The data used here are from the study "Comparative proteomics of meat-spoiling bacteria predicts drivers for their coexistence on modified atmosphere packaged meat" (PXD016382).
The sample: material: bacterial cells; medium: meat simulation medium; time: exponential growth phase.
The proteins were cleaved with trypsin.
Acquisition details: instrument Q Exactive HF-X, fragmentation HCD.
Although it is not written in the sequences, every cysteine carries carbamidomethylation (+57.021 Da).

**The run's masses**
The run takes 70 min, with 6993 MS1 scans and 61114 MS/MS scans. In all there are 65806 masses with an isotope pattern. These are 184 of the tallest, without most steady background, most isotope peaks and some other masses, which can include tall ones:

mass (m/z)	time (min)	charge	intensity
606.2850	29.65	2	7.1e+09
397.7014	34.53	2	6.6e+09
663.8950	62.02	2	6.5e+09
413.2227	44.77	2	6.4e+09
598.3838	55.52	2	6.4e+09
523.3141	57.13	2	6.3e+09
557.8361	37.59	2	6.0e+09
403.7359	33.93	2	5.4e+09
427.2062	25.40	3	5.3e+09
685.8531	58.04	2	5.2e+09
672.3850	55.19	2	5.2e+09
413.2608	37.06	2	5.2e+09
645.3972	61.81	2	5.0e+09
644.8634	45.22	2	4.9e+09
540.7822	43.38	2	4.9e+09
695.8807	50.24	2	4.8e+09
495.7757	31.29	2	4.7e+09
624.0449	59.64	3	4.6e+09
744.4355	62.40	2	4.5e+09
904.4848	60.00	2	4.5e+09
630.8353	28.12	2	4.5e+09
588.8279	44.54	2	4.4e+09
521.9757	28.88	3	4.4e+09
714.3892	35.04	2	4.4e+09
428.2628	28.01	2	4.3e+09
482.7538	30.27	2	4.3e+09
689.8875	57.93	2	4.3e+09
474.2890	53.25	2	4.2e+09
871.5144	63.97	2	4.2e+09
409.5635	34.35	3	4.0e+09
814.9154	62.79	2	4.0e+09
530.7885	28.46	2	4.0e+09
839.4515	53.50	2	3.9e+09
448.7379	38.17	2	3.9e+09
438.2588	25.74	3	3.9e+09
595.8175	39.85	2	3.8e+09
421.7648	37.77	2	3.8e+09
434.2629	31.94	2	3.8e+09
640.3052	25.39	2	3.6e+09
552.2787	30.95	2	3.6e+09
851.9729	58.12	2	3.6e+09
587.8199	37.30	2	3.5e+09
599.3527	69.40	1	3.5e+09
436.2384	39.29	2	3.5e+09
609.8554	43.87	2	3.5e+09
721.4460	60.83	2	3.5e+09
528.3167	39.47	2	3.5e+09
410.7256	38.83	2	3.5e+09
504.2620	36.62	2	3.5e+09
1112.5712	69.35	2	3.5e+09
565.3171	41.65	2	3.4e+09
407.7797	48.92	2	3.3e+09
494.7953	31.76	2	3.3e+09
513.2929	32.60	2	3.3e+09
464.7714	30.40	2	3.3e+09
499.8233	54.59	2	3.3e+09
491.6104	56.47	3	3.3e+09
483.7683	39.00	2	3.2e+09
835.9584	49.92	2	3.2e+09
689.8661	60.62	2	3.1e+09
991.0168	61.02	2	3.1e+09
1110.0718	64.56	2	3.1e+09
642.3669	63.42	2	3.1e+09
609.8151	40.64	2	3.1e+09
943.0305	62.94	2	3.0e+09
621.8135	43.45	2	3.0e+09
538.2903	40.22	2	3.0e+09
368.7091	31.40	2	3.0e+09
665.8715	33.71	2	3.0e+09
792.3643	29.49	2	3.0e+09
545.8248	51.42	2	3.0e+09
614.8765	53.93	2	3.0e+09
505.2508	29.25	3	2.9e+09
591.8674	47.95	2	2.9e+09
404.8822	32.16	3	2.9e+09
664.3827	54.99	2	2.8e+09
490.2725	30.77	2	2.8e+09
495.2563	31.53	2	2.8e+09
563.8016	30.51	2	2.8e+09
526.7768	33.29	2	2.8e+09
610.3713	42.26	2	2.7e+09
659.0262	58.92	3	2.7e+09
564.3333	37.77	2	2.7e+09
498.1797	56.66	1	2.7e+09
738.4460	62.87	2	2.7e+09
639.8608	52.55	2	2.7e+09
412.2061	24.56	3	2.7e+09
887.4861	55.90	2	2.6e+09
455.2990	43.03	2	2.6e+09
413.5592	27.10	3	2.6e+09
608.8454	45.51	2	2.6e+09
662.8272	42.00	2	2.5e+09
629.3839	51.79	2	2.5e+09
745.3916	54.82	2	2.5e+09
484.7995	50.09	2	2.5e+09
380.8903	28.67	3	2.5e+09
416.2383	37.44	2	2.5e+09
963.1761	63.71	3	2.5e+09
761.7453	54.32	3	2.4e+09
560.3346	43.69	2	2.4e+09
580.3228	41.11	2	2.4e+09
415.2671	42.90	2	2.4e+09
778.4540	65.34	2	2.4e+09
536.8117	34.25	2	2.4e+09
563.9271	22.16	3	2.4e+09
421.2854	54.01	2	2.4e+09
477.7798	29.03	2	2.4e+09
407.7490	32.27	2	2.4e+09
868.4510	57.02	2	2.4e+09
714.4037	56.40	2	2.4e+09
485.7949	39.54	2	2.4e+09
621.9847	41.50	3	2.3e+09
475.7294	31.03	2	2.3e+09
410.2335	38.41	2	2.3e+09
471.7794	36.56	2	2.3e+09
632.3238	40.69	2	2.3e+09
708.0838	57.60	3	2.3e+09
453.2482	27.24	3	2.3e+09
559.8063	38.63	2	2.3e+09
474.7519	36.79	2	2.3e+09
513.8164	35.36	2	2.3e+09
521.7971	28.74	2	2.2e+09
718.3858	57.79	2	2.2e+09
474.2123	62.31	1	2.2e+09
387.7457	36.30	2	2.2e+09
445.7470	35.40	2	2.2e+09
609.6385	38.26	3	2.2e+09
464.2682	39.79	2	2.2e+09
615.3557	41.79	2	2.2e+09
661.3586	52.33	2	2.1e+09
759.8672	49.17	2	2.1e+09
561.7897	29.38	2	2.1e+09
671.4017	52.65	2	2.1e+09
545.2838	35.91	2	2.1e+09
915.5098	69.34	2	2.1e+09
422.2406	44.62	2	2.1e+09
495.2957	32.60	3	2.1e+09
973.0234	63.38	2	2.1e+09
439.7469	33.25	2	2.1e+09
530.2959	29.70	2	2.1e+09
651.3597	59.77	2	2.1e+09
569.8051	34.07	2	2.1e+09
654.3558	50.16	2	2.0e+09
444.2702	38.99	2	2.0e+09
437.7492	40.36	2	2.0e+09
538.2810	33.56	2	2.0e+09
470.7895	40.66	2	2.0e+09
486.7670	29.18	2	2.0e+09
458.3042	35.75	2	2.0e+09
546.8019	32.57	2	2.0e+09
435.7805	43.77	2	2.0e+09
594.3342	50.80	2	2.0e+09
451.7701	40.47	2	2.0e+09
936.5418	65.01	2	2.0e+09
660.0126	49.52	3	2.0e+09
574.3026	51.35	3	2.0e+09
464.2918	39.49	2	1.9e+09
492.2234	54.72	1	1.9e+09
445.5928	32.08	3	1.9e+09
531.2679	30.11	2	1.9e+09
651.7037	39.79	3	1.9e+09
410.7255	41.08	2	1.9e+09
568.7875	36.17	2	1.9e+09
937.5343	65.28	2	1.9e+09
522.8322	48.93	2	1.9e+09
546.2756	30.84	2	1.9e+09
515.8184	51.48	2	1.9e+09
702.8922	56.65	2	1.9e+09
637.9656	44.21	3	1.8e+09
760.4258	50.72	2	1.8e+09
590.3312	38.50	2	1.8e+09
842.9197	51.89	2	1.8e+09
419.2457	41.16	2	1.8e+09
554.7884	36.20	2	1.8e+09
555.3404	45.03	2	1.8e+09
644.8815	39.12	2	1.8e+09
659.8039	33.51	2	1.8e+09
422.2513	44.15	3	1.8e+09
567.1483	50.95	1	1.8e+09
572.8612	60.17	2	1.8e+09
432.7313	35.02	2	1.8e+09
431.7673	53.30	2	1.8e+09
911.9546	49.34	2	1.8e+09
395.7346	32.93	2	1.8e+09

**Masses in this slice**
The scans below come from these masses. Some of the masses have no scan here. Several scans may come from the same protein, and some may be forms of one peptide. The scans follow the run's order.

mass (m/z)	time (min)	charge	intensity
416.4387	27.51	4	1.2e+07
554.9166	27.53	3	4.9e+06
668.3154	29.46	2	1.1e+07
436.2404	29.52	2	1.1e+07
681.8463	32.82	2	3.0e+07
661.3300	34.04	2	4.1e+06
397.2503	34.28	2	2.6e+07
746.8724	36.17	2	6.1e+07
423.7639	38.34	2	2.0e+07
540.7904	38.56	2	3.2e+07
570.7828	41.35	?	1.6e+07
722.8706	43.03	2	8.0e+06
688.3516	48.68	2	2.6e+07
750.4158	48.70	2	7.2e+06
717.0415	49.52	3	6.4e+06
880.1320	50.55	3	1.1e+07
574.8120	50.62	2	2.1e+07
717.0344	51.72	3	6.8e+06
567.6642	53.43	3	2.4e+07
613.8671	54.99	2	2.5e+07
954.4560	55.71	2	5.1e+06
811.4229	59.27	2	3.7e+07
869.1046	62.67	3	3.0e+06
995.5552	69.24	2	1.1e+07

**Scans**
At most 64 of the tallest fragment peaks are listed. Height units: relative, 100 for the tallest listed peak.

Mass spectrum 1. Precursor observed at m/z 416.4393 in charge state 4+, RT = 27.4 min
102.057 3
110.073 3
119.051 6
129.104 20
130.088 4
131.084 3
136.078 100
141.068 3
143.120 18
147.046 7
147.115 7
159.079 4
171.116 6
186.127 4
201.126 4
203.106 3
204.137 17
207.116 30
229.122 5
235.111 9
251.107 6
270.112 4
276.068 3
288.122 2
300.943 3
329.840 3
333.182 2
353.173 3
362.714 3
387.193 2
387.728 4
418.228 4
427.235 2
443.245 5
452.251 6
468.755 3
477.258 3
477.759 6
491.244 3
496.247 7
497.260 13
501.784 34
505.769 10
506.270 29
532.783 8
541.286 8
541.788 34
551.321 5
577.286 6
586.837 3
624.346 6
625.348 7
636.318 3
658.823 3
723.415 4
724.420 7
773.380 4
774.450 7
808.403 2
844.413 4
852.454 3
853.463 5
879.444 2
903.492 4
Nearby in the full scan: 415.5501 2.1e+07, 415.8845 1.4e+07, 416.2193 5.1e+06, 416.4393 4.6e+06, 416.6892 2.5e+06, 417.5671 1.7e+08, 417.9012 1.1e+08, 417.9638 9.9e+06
Fragment ions:
mz,ion
636.318,y5
773.380,y6 +H
387.193,y6 2+
844.413,y7 +A
491.244,y8 2+ +H
577.286,y10 2+ +AT
658.823,y11 2+ +Y
102.057,immonium E
110.073,immonium H
136.078,immonium Y
Putative IDs:
  ACDYATHAHEGQFR | 90%
Further peaks fit a co-eluting peptide: YAGTEVKYEGK [z=3] - y1 147.115, y2 204.137, b2 235.111, y3 333.182, y4 496.247, y5 624.346, y6 723.415, y7 852.454

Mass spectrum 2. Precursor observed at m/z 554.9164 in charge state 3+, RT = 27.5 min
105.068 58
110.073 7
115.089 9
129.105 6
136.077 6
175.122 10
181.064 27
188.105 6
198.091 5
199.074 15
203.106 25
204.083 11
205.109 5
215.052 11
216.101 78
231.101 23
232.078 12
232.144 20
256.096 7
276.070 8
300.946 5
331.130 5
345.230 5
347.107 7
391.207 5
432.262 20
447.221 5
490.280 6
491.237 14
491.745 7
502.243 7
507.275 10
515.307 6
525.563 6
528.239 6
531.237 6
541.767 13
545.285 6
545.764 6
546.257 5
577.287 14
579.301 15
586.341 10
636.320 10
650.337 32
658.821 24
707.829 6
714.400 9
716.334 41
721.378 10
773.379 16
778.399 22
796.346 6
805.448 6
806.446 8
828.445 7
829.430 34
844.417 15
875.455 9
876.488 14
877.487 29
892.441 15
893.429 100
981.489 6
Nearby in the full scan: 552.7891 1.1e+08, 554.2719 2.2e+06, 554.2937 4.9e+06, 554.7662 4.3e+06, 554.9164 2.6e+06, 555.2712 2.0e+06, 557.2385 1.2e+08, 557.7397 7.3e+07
The same neutral mass as scan 1, in a different charge state and at about the same time. Shared peaks include scan 1's y5, y6, y7, y10 2+ and y11 2+.
Fragment ions:
mz,ion
175.122,y1 +R
507.275,y4 +GQF
636.320,y5 +E
773.379,y6 +H
844.417,y7 +A
541.767,y9 2+ +TH
577.287,y10 2+ +A
658.821,y11 2+ +Y
716.334,y12 2+ +D
796.346,y13 2+ +C
531.237,y13 3+
232.078,b2 +AC
347.107,b3 +D
204.083,a2
110.073,immonium H
136.077,immonium Y
Putative IDs:
  ACDYATHAHEGQFR | 99%

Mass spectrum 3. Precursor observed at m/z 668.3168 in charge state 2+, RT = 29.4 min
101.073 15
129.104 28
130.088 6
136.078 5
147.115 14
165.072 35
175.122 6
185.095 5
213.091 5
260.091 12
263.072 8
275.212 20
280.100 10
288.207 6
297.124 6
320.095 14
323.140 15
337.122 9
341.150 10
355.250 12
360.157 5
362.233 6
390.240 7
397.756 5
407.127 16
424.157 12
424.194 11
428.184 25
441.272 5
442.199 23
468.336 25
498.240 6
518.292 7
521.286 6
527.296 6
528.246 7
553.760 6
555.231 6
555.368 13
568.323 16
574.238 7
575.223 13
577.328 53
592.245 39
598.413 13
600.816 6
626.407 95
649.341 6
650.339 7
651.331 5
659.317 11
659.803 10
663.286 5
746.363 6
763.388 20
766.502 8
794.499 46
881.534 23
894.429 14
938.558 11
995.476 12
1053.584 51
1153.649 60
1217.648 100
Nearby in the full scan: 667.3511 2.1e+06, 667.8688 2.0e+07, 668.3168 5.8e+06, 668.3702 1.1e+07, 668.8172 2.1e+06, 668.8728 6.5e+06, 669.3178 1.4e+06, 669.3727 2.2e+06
Fragment ions:
mz,ion
147.115,y1 +K
275.212,y2 +K
390.240,y3 +D
521.286,y4 +M
649.341,y5 +Q
763.388,y6 +N
894.429,y7 +M
995.476,y8 +T
498.240,y8 2+
213.091,b2 +(pyro)-QT
341.150,b3 +Q
442.199,b4 +T
129.104,y1-H2O
130.088,y1-NH3
746.363,y6-NH3
553.760,y9-NH3 2+
323.140,b3-H2O
555.231,b5-H2O
185.095,a2
659.803,parent-NH3 2+
101.073,immonium Q
Putative IDs:
  (pyro)-QTQTMNQMDKK | 99%

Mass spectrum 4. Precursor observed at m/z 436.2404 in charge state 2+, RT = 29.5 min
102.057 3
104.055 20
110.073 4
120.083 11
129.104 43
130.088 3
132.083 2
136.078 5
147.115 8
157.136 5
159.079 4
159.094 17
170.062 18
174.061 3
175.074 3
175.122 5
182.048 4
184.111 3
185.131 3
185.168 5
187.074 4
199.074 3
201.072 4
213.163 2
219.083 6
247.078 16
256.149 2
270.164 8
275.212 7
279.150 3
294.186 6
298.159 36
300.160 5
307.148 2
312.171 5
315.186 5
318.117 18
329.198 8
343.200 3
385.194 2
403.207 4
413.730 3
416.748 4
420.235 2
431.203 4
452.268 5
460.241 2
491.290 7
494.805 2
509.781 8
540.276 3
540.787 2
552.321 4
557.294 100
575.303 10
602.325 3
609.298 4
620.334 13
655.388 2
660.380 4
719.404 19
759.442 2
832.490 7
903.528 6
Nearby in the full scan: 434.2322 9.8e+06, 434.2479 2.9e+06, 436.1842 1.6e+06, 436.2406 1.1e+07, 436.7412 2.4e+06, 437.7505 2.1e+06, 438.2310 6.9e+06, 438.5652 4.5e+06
Fragment ions:
mz,ion
175.122,y1 +R
329.198,y3 +PG
460.241,y4 +M
557.294,y5 +P
279.150,y5 2+
343.200,y6 2+ +K
315.186,b2 +WK
312.171,y3-NH3
298.159,b2-NH3
104.055,immonium M
159.094,immonium W
Putative IDs:
  WKPMPGR | 85%

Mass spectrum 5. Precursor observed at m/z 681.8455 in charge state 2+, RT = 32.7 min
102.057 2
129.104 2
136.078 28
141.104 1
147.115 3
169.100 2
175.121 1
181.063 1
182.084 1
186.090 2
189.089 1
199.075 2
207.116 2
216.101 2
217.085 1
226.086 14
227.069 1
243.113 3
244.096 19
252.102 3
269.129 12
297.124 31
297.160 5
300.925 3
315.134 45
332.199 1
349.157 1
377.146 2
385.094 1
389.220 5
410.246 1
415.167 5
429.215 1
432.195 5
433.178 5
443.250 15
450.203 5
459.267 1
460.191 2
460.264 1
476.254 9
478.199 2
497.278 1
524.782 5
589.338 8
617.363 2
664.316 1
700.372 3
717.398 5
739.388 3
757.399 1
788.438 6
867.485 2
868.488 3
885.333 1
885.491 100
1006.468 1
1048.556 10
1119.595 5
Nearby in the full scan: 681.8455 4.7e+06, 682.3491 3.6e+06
Fragment ions:
mz,ion
147.115,y1 +K
332.199,y3 +GQ
389.220,y4 +G
476.254,y5 +S
589.338,y6 +L
717.398,y7 +Q
788.438,y8 +A
885.491,y9 +P
443.250,y9 2+
1048.556,y10 +Y
524.782,y10 2+
1119.595,y11 +A
244.096,b2 +EN
315.134,b3 +A
478.199,b4 +Y
129.104,y1-H2O
700.372,y7-NH3
867.485,y9-H2O
226.086,b2-H2O
227.069,b2-NH3
297.124,b3-H2O
460.191,b4-H2O
102.057,a1
216.101,a2
450.203,a4
141.104,int(PA-CO)
169.100,int(PA)
186.090,int(NA)
243.113,int(GGQ)
297.160,int(PAQ)
349.157,int(NAY)
410.246,int(PAQL)
497.278,int(PAQLS)
136.078,immonium Y
Putative IDs:
  ENAYPAQLSGGQK | 99%

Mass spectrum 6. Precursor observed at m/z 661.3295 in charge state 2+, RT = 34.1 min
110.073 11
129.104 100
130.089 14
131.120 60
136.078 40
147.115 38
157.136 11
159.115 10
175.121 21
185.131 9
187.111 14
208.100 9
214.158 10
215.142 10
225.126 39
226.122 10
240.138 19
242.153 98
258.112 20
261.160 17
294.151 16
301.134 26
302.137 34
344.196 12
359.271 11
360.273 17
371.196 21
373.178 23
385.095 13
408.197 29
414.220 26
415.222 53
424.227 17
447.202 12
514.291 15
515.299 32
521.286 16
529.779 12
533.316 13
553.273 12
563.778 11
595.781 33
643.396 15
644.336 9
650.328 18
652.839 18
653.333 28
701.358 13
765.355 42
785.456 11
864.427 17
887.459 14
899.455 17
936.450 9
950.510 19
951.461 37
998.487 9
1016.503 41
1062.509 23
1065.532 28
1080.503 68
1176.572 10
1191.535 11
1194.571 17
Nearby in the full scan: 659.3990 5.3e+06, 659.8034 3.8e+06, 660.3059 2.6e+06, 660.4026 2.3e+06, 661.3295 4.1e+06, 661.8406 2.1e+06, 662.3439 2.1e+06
Fragment ions:
mz,ion
147.115,y1 +K
294.151,y2 +M(ox)
408.197,y3 +N
521.286,y4 +L
650.328,y5 +E
765.355,y6 +D
864.427,y7 +V
951.461,y8 +S
1080.503,y9 +E
242.153,b2 +IQ
371.196,b3 +E
129.104,y1-H2O
130.089,y1-NH3
344.196,y3-CH4SO
701.358,y6-CH4SO
887.459,y8-CH4SO
1016.503,y9-CH4SO
1191.535,y10-NH3
595.781,y10-H2O 2+
225.126,b2-NH3
214.158,a2
302.137,int(SVD)
Putative IDs:
  IQESVDELNM(ox)K | 99%

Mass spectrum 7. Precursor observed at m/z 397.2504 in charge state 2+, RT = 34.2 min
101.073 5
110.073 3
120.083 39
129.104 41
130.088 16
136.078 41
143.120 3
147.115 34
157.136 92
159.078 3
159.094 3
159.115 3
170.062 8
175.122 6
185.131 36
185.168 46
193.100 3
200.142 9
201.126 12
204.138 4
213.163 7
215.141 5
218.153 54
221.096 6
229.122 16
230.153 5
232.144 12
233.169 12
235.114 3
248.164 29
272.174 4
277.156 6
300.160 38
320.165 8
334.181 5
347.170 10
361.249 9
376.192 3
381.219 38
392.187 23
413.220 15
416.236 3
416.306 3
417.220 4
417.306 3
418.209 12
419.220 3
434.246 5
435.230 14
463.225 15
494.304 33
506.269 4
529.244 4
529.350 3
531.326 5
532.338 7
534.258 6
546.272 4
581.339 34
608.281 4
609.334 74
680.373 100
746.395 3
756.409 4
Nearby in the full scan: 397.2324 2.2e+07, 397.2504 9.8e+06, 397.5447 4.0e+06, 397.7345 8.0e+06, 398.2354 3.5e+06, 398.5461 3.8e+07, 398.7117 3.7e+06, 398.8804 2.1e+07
Fragment ions:
mz,ion
147.115,y1 +K
248.164,y2 +T
361.249,y3 +I
581.339,y5 +GY
213.163,b2 +IV
129.104,y1-H2O
130.088,y1-NH3
230.153,y2-H2O
185.168,a2
320.165,int(VGY)
334.181,int(GYI)
435.230,int(GYIT)
136.078,immonium Y
Putative IDs:
  IVGYITK | 95%
Further peaks fit a co-eluting peptide: LADLYAK [z=2] - b2 185.131, y2 218.153, b3 300.160, y3 381.219, y4 494.304, y5 609.334, y6 680.373

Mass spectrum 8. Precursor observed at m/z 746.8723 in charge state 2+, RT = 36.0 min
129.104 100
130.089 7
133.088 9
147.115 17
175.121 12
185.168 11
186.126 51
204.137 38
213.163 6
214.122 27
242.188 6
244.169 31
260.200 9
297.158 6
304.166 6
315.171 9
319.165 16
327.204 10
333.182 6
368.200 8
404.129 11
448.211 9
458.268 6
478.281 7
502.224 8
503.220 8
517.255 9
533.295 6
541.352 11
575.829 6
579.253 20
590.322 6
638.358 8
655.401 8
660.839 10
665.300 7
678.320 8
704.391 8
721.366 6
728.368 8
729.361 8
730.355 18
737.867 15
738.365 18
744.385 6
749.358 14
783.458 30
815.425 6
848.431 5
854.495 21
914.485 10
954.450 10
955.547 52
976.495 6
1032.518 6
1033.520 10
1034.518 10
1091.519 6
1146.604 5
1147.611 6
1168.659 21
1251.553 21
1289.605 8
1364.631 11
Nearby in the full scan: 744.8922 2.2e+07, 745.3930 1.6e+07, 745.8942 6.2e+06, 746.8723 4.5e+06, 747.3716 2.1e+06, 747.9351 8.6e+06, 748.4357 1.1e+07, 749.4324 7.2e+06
Fragment ions:
mz,ion
147.115,y1 +K
204.137,y2 +G
319.165,y3 +D
448.211,y4 +E
579.253,y5 +M
678.320,y6 +V
749.358,y7 +A
848.431,y8 +V
976.495,y9 +Q
1091.519,y10 +D
1251.553,y11 +C
1364.631,y12 +I
242.188,b2 +KI
517.255,b4 +CD
744.385,b6 +QV
815.425,b7 +A
914.485,b8 +V
1289.605,b11 +MED
129.104,y1-H2O
130.089,y1-NH3
186.126,y2-H2O
665.300,b12-NH3 2+
737.867,parent-H2O 2+
738.365,parent-NH3 2+
404.129,int(CDQ)
Putative IDs:
  KICDQVAVMEDGK | 99%

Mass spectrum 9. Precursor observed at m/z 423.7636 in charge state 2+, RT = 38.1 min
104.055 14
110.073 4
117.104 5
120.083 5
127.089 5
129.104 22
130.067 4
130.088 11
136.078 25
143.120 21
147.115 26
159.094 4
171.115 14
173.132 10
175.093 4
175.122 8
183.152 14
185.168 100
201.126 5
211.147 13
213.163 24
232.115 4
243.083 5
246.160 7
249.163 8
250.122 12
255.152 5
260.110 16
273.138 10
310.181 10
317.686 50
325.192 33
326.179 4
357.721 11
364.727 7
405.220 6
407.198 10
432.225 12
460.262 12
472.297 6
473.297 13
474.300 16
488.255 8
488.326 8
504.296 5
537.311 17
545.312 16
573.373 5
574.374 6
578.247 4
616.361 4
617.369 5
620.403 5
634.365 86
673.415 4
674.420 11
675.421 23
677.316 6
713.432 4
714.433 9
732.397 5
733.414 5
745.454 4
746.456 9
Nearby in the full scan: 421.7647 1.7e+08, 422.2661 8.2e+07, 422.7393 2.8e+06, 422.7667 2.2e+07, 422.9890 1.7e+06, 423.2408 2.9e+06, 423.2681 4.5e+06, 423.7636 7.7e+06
Fragment ions:
mz,ion
147.115,y1 +K
310.181,y2 +Y
537.311,y4 +LN
634.365,y5 +P
317.686,y5 2+
213.163,b2 +IV
129.104,y1-H2O
130.088,y1-NH3
407.198,y3-NH3
185.168,a2
183.152,int(PL-CO)
211.147,int(PL)
325.192,int(PLN)
488.255,int(PLNY)
136.078,immonium Y
Putative IDs:
  IVPLNYK | 80%

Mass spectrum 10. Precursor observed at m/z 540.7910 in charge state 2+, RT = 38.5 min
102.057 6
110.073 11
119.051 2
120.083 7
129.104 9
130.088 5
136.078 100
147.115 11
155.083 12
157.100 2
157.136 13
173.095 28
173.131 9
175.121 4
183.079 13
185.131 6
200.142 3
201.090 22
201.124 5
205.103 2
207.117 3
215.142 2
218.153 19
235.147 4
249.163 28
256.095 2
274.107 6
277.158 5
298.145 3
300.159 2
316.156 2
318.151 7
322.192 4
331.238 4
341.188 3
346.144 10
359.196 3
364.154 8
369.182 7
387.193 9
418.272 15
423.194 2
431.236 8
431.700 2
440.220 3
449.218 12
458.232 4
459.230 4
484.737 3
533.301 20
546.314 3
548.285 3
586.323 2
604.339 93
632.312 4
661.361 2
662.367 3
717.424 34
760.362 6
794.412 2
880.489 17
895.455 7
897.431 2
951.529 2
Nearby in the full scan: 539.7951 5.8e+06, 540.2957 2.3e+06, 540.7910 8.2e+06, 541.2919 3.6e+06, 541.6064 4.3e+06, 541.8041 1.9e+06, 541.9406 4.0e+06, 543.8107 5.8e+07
Fragment ions:
mz,ion
147.115,y1 +K
218.153,y2 +A
331.238,y3 +I
418.272,y4 +S
533.301,y5 +D
604.339,y6 +A
717.424,y7 +I
880.489,y8 +Y
951.529,y9 +A
201.090,b2 +EA
364.154,b3 +Y
548.285,b5 +IA
129.104,y1-H2O
130.088,y1-NH3
200.142,y2-H2O
201.124,y2-NH3
586.323,y6-H2O
183.079,b2-H2O
346.144,b3-H2O
459.230,b4-H2O
102.057,a1
173.095,a2
157.136,int(IA-CO)
185.131,int(IA)
249.163,int(YI-CO)
256.095,int(ADS-H2O)
274.107,int(ADS)
277.158,int(YI)
298.145,int(DSI-H2O)
300.159,int(IAD)
316.156,int(DSI)
387.193,int(IADS)
136.078,immonium Y
Putative IDs:
  EAYIADSIAK | 99%

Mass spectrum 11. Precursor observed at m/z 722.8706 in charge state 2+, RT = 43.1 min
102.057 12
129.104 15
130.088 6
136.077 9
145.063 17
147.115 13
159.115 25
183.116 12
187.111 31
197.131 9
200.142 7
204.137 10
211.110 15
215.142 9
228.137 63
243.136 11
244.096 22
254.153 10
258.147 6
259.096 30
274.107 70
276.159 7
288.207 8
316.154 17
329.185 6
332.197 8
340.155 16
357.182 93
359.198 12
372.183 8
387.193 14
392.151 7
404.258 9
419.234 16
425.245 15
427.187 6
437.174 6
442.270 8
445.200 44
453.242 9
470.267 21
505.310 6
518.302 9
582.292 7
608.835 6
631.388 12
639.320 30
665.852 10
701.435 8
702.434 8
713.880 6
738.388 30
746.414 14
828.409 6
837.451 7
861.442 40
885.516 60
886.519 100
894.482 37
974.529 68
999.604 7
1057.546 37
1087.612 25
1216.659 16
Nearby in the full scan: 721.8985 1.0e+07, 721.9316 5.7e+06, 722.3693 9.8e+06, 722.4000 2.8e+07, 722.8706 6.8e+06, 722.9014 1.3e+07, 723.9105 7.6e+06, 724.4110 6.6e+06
Fragment ions:
mz,ion
147.115,y1 +K
204.137,y2 +G
332.197,y4 +GA
582.292,y6 +YS
639.320,y7 +G
738.388,y8 +V
837.451,y9 +V
419.234,y9 2+
894.482,y10 +G
1057.546,y11 +Y
145.063,b2 +SG
274.107,b3 +E
387.193,b4 +I
129.104,y1-H2O
130.088,y1-NH3
187.111,y2-NH3
258.147,y3-NH3
359.198,a4
102.057,immonium E
136.077,immonium Y
Putative IDs:
  SGEIYGVVGYSGAGK at M+1 | 99%

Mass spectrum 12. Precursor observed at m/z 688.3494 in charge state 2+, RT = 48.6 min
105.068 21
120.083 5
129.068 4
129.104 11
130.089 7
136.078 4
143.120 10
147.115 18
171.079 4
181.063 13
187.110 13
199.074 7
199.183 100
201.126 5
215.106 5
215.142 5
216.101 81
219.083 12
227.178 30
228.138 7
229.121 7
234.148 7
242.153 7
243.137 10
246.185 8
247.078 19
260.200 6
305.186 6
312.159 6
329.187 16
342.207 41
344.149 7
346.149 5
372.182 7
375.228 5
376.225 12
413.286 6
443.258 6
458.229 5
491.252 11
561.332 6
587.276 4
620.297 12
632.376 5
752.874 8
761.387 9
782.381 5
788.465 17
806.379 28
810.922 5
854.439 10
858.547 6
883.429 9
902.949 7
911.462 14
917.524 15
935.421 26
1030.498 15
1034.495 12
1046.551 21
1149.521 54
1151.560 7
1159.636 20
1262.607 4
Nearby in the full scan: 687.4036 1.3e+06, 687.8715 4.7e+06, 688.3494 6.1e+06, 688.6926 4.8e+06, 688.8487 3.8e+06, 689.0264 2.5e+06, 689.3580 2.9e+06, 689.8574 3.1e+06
Fragment ions:
mz,ion
147.115,y1 +K
234.148,y2 +S
305.186,y3 +A
376.225,y4 +A
491.252,y5 +D
620.297,y6 +E
806.379,y7 +W
935.421,y8 +E
1034.495,y9 +V
1149.521,y10 +D
1262.607,y11 +I
227.178,b2 +LI
342.207,b3 +D
129.104,y1-H2O
130.089,y1-NH3
199.183,a2
187.110,int(DV-CO)
201.126,int(ID-CO)
215.106,int(DV)
229.121,int(ID)
344.149,int(DVE)
Putative IDs:
  LIDVEWEDAASK | 99%
Further peaks fit a co-eluting peptide: DMVFTEEYSVR [z=2] - b2 247.078, b3 346.149, y6 782.381, y7 883.429, y8 1030.498

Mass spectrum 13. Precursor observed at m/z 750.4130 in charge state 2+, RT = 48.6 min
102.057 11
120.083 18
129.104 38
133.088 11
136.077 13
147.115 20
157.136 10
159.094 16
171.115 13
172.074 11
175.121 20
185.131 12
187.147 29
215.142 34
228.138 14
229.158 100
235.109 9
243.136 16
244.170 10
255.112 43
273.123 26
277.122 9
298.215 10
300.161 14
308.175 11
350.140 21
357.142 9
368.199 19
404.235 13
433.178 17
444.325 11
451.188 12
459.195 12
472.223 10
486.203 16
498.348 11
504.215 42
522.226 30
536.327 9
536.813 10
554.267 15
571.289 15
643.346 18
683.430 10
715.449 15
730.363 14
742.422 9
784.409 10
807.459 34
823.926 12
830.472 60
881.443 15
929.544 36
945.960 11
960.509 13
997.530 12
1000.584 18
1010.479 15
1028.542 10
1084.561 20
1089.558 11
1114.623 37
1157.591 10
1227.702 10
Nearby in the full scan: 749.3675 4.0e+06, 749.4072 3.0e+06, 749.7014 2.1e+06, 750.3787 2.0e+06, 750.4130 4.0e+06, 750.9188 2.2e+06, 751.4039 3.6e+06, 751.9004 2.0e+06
Fragment ions:
mz,ion
147.115,y1 +K
444.325,y4 +LAI
715.449,y7 +GVD
830.472,y8 +N(deam)
929.544,y9 +V
1000.584,y10 +A
1114.623,y11 +N
1227.702,y12 +I
172.074,b2 +NG
273.123,b3 +T
571.289,b6 +INA
129.104,y1-H2O
255.112,b3-H2O
368.199,b4-H2O
554.267,b6-NH3
298.215,int(LAI)
300.161,int(DLA)
Putative IDs:
  NGTINAVN(deam)GVDLAIK | 98%

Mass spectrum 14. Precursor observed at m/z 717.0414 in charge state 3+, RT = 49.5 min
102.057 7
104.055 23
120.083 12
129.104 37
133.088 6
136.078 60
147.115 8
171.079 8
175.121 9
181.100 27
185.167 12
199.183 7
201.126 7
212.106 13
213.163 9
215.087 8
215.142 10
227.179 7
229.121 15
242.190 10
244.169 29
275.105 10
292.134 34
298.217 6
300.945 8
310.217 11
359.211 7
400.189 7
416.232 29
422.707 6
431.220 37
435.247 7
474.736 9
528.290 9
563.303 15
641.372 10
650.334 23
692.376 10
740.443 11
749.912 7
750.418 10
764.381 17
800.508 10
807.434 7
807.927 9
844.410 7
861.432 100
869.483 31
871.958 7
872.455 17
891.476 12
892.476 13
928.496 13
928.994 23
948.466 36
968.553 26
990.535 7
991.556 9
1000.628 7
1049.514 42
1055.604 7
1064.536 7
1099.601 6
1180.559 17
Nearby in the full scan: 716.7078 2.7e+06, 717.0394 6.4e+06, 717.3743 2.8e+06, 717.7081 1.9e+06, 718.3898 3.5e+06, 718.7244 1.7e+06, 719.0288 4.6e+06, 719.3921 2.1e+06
Fragment ions:
mz,ion
175.121,y1 +R
359.211,y3 +PS
416.232,y4 +G
563.303,y5 +F
650.334,y6 +S
764.381,y7 +N
861.432,y8 +P
431.220,y8 2+
948.466,y9 +S
474.736,y9 2+
1049.514,y10 +T
1180.559,y11 +M
242.190,b2 +LK
528.290,b5 +NGD
641.372,b6 +I
740.443,b7 +V
869.483,b8 +E
435.247,b8 2+
968.553,b9 +V
1099.601,b10 +M
844.410,y8-NH3
422.707,y8-NH3 2+
185.167,int(IV-CO)
201.126,int(DI-CO)
212.106,int(PN)
213.163,int(IV)
229.121,int(DI)
292.134,int(SFG)
400.189,int(NGDI)
102.057,immonium E
104.055,immonium M
120.083,immonium F
Putative IDs:
  LKNGDIVEVMTSPNSFGPSR at M+1 | 99%

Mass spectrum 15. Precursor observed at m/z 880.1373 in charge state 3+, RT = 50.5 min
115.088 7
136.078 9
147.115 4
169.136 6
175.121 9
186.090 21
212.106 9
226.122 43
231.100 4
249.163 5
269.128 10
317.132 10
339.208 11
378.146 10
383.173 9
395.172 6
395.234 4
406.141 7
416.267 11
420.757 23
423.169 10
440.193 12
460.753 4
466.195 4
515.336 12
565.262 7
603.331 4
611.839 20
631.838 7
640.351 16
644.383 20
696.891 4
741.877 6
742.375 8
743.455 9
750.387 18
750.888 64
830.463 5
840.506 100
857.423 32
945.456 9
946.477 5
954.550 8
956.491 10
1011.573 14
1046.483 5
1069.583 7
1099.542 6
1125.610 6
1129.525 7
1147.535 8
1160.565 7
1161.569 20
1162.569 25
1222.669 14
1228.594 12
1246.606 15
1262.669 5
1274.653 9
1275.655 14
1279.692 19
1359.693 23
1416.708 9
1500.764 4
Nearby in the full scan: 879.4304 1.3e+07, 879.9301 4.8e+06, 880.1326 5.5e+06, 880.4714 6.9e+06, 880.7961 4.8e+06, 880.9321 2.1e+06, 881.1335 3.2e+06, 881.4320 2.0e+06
Fragment ions:
mz,ion
175.121,y1 +R
416.267,y3 +QI
515.336,y4 +V
644.383,y5 +E
743.455,y6 +V
840.506,y7 +P
420.757,y7 2+
954.550,y8 +N
1011.573,y9 +G
1125.610,y10 +N
1222.669,y11 +P
611.839,y11 2+
1279.692,y12 +G
640.351,y12 2+
696.891,y13 2+ +I
186.090,b2 +AN
317.132,b3 +M
1046.483,b9
1147.535,b10 +T
1246.606,b11 +V
1359.693,b12 +I
1416.708,b13 +G
603.331,y11-NH3 2+
1262.669,y12-NH3
631.838,y12-NH3 2+
1275.655,y23-NH3 2+
1129.525,b10-H2O
565.262,b10-H2O 2+
1228.594,b11-H2O
212.106,int(PN)
269.128,int(GPN)
383.173,int(PNGN)
136.078,immonium Y
Putative IDs:
  ANMYQSLHTTVIGPNGNPVEVQIR | 90%

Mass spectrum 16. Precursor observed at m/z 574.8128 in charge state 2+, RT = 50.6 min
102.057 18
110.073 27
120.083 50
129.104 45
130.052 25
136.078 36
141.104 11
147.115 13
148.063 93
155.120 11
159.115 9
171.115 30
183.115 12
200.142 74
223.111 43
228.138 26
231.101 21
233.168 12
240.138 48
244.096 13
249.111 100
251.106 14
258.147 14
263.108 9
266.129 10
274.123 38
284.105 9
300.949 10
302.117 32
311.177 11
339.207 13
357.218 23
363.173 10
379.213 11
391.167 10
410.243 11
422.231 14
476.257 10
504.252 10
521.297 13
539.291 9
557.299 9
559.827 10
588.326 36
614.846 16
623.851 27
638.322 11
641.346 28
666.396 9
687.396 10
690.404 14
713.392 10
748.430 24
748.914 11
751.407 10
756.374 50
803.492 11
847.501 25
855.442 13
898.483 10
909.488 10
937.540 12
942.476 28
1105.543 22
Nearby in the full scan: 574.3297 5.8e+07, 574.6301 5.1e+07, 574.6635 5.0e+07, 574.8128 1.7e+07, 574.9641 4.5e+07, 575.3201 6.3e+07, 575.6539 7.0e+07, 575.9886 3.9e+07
Fragment ions:
mz,ion
147.115,y1 +K
422.231,y4 +STS
521.297,y5 +V
748.430,y7 +NL
847.501,y8 +V
302.117,b2 +DW
129.104,y1-H2O
284.105,b2-H2O
274.123,a2
Putative IDs:
  DWVNLVSTSK | 90%

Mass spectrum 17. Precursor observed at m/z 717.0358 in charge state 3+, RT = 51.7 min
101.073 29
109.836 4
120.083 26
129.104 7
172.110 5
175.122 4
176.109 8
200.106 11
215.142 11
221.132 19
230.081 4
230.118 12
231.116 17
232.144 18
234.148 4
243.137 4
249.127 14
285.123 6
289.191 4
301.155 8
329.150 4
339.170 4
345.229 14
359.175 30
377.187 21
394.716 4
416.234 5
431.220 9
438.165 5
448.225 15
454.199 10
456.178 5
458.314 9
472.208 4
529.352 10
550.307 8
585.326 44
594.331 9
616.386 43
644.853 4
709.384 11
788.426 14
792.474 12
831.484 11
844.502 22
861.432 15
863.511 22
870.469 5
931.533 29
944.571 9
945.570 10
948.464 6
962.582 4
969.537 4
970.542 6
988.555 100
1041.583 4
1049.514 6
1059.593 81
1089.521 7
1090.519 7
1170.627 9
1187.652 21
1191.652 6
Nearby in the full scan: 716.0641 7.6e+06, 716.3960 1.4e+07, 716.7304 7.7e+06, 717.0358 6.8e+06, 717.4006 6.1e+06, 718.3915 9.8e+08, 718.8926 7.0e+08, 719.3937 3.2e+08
Fragment ions:
mz,ion
175.122,y1 +R
416.234,y4 +GPS
861.432,y8
431.220,y8 2+
948.464,y9 +S
1049.514,y10 +T
870.469,b8
969.537,b9 +V
200.106,y4-NH3 2+
120.083,immonium F
Putative IDs:
  LKN(deam)GDIVEVMTSPNSFGPSR | 75%

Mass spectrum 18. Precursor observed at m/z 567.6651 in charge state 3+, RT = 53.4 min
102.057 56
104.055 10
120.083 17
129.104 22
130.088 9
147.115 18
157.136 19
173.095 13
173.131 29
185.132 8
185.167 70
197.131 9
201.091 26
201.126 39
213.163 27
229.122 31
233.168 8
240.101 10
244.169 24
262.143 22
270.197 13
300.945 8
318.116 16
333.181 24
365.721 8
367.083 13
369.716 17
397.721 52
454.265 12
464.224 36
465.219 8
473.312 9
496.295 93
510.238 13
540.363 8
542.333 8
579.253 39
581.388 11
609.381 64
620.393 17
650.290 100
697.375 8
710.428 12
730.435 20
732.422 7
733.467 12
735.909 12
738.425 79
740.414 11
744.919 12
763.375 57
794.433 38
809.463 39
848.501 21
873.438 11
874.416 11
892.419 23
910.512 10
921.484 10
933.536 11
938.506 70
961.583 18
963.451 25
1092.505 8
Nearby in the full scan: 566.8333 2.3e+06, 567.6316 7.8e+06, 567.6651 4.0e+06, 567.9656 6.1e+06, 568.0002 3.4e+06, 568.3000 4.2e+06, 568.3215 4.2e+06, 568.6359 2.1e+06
Fragment ions:
mz,ion
147.115,y1 +K
244.169,y2 +P
473.312,y4 +TK
620.393,y5 +F
733.467,y6 +I
848.501,y7 +D
961.583,y8 +L
744.919,y13 2+
213.163,b2 +IV
740.414,b7
129.104,y1-H2O
130.088,y1-NH3
735.909,y13-H2O 2+
185.167,a2
102.057,immonium E
120.083,immonium F
Putative IDs:
  IVEQGNVLDIFTKPK | 99%
Further peaks fit a co-eluting peptide: RIPEIEAEIADMADK [z=3] - y2 262.143, b2 270.197, y3 333.181, y4 464.224, b4 496.295, y5 579.253, b5 609.381, y6 650.290, b6 738.425, y7 763.375, b7 809.463, y8 892.419, b8 938.506, y10 1092.505

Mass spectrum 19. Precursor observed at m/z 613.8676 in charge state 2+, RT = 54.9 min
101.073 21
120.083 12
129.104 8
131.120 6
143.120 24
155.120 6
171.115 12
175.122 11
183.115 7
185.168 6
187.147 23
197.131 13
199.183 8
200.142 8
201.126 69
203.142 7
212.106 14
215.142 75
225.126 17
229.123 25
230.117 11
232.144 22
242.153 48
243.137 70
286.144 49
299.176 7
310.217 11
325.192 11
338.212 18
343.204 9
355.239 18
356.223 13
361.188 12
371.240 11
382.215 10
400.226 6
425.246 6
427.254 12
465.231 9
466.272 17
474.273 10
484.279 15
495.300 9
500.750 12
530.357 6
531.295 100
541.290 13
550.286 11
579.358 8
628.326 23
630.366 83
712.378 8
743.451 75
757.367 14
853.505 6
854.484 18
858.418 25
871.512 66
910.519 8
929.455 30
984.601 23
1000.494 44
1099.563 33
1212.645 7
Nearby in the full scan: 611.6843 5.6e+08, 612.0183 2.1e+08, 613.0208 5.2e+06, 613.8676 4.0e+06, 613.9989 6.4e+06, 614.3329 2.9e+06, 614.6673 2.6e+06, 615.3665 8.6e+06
Fragment ions:
mz,ion
175.122,y1 +R
232.144,y2 +G
361.188,y3 +E
474.273,y4 +L
531.295,y5 +G
630.366,y6 +V
743.451,y7 +L
871.512,y8 +Q
984.601,y9 +I
243.137,b2 +EL
356.223,b3 +I
484.279,b4 +Q
853.505,y8-H2O
854.484,y8-NH3
427.254,y8-H2O 2+
225.126,b2-H2O
338.212,b3-H2O
466.272,b4-H2O
579.358,b5-H2O
215.142,a2
143.120,int(GL-CO)
171.115,int(GL)
242.153,int(IQ)
355.239,int(LIQ)
101.073,immonium Q
Putative IDs:
  ELIQLVGLEGR | 99%

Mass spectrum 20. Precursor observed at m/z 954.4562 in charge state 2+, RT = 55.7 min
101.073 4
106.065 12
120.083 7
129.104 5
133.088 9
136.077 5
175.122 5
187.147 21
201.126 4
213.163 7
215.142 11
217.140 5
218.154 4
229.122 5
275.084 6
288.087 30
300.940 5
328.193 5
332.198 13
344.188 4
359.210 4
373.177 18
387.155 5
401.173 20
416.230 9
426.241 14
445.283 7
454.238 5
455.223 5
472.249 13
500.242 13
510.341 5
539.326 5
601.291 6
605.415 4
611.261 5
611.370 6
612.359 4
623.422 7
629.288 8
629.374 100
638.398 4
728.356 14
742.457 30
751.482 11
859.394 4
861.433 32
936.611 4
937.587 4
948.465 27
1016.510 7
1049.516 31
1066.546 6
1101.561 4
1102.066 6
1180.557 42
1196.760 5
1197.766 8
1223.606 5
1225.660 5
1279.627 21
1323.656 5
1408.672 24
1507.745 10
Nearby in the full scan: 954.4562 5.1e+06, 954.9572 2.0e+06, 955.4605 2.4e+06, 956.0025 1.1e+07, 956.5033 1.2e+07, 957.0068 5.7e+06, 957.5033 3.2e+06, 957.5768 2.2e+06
Fragment ions:
mz,ion
175.122,y1 +R
359.210,y3 +PS
416.230,y4 +G
861.433,y8
948.465,y9 +S
1049.516,y10 +T
1180.557,y11 +M
1279.627,y12 +V
1408.672,y13 +E
1507.745,y14 +V
288.087,b3 +N(deam)GD
401.173,b4 +I
500.242,b5 +V
629.288,b6 +E
728.356,b7 +V
859.394,b8 +M
373.177,a4
472.249,a5
601.291,a6
201.126,int(DI-CO)
213.163,int(IV)
229.122,int(DI)
328.193,int(DIV)
120.083,immonium F
Putative IDs:
  N(deam)GDIVEVMTSPNSFGPSR | 98%

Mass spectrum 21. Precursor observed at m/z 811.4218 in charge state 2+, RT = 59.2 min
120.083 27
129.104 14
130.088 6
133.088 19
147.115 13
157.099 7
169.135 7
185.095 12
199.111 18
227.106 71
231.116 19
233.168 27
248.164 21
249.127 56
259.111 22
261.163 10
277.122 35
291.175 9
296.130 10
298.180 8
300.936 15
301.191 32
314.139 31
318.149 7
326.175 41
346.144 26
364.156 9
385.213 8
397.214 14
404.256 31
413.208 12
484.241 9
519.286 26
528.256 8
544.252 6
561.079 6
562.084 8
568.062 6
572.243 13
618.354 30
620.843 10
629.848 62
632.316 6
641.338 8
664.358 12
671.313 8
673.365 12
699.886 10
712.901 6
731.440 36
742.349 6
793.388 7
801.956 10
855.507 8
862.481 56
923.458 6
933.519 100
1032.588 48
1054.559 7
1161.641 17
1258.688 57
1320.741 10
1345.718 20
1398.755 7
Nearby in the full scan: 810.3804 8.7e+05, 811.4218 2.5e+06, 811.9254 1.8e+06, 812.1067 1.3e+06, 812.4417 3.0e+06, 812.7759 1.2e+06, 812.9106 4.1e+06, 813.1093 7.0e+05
Fragment ions:
mz,ion
147.115,y1 +K
248.164,y2 +T
404.256,y4 +GV
519.286,y5 +D
618.354,y6 +V
731.440,y7 +L
862.481,y8 +M
933.519,y9 +A
1032.588,y10 +V
1161.641,y11 +E
1258.688,y12 +P
629.848,y12 2+
1345.718,y13 +S
673.365,y13 2+
277.122,b2 +EF
364.156,b3 +S
129.104,y1-H2O
130.088,y1-NH3
620.843,y12-H2O 2+
664.358,y13-H2O 2+
259.111,b2-H2O
346.144,b3-H2O
572.243,b5-H2O
671.313,b6-H2O
742.349,b7-H2O
249.127,a2
157.099,int(GV)
185.095,int(SP)
199.111,int(PE-CO)
227.106,int(PE)
296.130,int(SPE-H2O)
314.139,int(SPE)
326.175,int(PEV)
385.213,int(LVDG)
397.214,int(PEVA)
413.208,int(SPEV)
528.256,int(PEVAM)
641.338,int(PEVAML)
120.083,immonium F
Putative IDs:
  EFSPEVAMLVDGVTK | 99%

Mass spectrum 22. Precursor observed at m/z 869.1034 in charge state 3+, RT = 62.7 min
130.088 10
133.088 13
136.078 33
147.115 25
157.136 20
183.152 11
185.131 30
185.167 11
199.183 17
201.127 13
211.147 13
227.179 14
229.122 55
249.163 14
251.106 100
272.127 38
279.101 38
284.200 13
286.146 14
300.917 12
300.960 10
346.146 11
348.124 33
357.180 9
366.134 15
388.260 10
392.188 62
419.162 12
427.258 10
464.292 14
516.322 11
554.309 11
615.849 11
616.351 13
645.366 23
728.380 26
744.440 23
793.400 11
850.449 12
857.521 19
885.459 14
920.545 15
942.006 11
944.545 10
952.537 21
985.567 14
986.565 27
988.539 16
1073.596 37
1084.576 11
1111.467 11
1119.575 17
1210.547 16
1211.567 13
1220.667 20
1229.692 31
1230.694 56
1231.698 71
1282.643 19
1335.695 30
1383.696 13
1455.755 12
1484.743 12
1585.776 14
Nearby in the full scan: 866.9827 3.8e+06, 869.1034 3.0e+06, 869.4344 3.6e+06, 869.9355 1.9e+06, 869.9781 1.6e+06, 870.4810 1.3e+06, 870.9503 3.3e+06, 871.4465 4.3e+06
Fragment ions:
mz,ion
147.115,y1 +K
464.292,y4 +AFV
988.539,y9
1119.575,y10 +M
1282.643,y11 +Y
1383.696,y12 +T
1484.743,y13 +T
1585.776,y14 +T
793.400,y14 2+
885.459,y16 2+ +AL
942.006,y17 2+ +I
1084.576,y20 2+ +GEV
279.101,b2 +DY
366.134,b3 +S
130.088,y1-NH3
348.124,b3-H2O
419.162,b4-H2O
251.106,a2
284.200,int(VIA)
286.146,int(GEV)
357.180,int(AGEV)
136.078,immonium Y
Putative IDs:
  DYSAGEVIALTTTYMNSSHVAFVK at M+1 | 99%

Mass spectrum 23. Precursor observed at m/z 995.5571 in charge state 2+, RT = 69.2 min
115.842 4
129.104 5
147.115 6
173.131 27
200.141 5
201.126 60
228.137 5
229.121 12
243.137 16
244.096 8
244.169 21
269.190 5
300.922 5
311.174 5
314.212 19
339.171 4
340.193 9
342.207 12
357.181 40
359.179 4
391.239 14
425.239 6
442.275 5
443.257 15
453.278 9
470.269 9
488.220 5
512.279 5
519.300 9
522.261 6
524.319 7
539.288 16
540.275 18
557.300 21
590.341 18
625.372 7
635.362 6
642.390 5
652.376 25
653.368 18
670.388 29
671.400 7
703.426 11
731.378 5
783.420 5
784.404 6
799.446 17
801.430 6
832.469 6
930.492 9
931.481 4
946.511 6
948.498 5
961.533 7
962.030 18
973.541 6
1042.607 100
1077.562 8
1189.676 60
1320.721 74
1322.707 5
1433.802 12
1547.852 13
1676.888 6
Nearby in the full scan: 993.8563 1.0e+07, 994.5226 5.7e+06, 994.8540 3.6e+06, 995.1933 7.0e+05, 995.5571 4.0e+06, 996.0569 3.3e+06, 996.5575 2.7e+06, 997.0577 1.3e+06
Fragment ions:
mz,ion
147.115,y1 +K
244.169,y2 +P
391.239,y3 +F
519.300,y4 +Q
590.341,y5 +A
703.426,y6 +I
832.469,y7 +E
1042.607,y9 +PL
1189.676,y10 +F
1320.721,y11 +M
1433.802,y12 +I
1547.852,y13 +N
1676.888,y14 +E
201.126,b2 +TV
314.212,b3 +I
443.257,b4 +E
557.300,b5 +N
670.388,b6 +I
801.430,b7 +M
948.498,b8 +F
129.104,y1-H2O
539.288,b5-H2O
540.275,b5-NH3
652.376,b6-H2O
783.420,b7-H2O
784.404,b7-NH3
930.492,b8-H2O
173.131,a2
642.390,a6
200.141,int(NI-CO)
228.137,int(NI)
243.137,int(IE)
244.096,int(EN)
339.171,int(IEN-H2O)
340.193,int(PLE)
342.207,int(VIE)
357.181,int(IEN)
359.179,int(NIM)
453.278,int(PLEI)
470.269,int(IENI)
524.319,int(PLEIA)
Putative IDs:
  TVIENIMFPLEIAQFPK | 99%

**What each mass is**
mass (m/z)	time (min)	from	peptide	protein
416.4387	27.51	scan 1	ACDYATHAHEGQFR	GTP diphosphokinase (A0A2R8A0M7)
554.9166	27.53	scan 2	ACDYATHAHEGQFR	GTP diphosphokinase (A0A2R8A0M7)
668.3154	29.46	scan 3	(pyro)-QTQTMNQMDKK	GTP diphosphokinase (A0A2R8A0M7)
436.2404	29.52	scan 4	WKPMPGR	GTP diphosphokinase (A0A2R8A0M7)
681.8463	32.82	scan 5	ENAYPAQLSGGQK	Methionine ABC transporter ATP-binding protein (A0A2R8A2X3)
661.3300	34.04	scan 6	IQESVDELNM(ox)K	GTP diphosphokinase (A0A2R8A0M7)
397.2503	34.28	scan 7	IVGYITK	GTP diphosphokinase (A0A2R8A0M7)
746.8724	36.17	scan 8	KICDQVAVMEDGK	Methionine ABC transporter ATP-binding protein (A0A2R8A2X3)
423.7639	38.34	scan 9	IVPLNYK (uncertain)	GTP diphosphokinase (A0A2R8A0M7), if the peptide is right
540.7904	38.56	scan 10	EAYIADSIAK	GTP diphosphokinase (A0A2R8A0M7)
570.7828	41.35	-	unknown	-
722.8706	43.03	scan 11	SGEIYGVVGYSGAGK at M+1	Methionine ABC transporter ATP-binding protein (A0A2R8A2X3)
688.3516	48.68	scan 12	LIDVEWEDAASK	GTP diphosphokinase (A0A2R8A0M7)
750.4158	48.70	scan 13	NGTINAVN(deam)GVDLAIK	Methionine ABC transporter ATP-binding protein (A0A2R8A2X3)
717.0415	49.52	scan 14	LKNGDIVEVMTSPNSFGPSR at M+1	GTP diphosphokinase (A0A2R8A0M7)
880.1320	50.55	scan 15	ANMYQSLHTTVIGPNGNPVEVQIR	GTP diphosphokinase (A0A2R8A0M7)
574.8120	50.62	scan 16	DWVNLVSTSK	GTP diphosphokinase (A0A2R8A0M7)
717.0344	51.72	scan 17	LKN(deam)GDIVEVMTSPNSFGPSR (uncertain)	GTP diphosphokinase (A0A2R8A0M7), if the peptide is right
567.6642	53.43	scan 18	IVEQGNVLDIFTKPK	Methionine ABC transporter ATP-binding protein (A0A2R8A2X3)
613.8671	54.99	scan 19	ELIQLVGLEGR	Methionine ABC transporter ATP-binding protein (A0A2R8A2X3)
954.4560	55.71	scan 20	N(deam)GDIVEVMTSPNSFGPSR	GTP diphosphokinase (A0A2R8A0M7)
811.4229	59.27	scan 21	EFSPEVAMLVDGVTK	GTP diphosphokinase (A0A2R8A0M7)
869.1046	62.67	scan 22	DYSAGEVIALTTTYMNSSHVAFVK at M+1	GTP diphosphokinase (A0A2R8A0M7)
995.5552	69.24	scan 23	TVIENIMFPLEIAQFPK	Methionine ABC transporter ATP-binding protein (A0A2R8A2X3)

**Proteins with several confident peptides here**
- Scans 1, 2, 3, 4, 6, 7, 10, 12, 14, 15, 16, 20, 21 and 22: 13 peptides of GTP diphosphokinase (CKN69_09615, A0A2R8A0M7). These scans cover residues 6-29, 31-44, 93-107, 215-235, 289-295, 305-328, 444-473, 564-574, 614-620 and 644-655 of its 736 residues. Scans 9 and 17 may belong here too.
- Scans 5, 8, 11, 13, 18, 19 and 23: 7 peptides of Methionine ABC transporter ATP-binding protein (CKN69_05625, A0A2R8A2X3). These scans cover residues 15-44, 98-114, 123-146 and 206-233 of its 345 residues.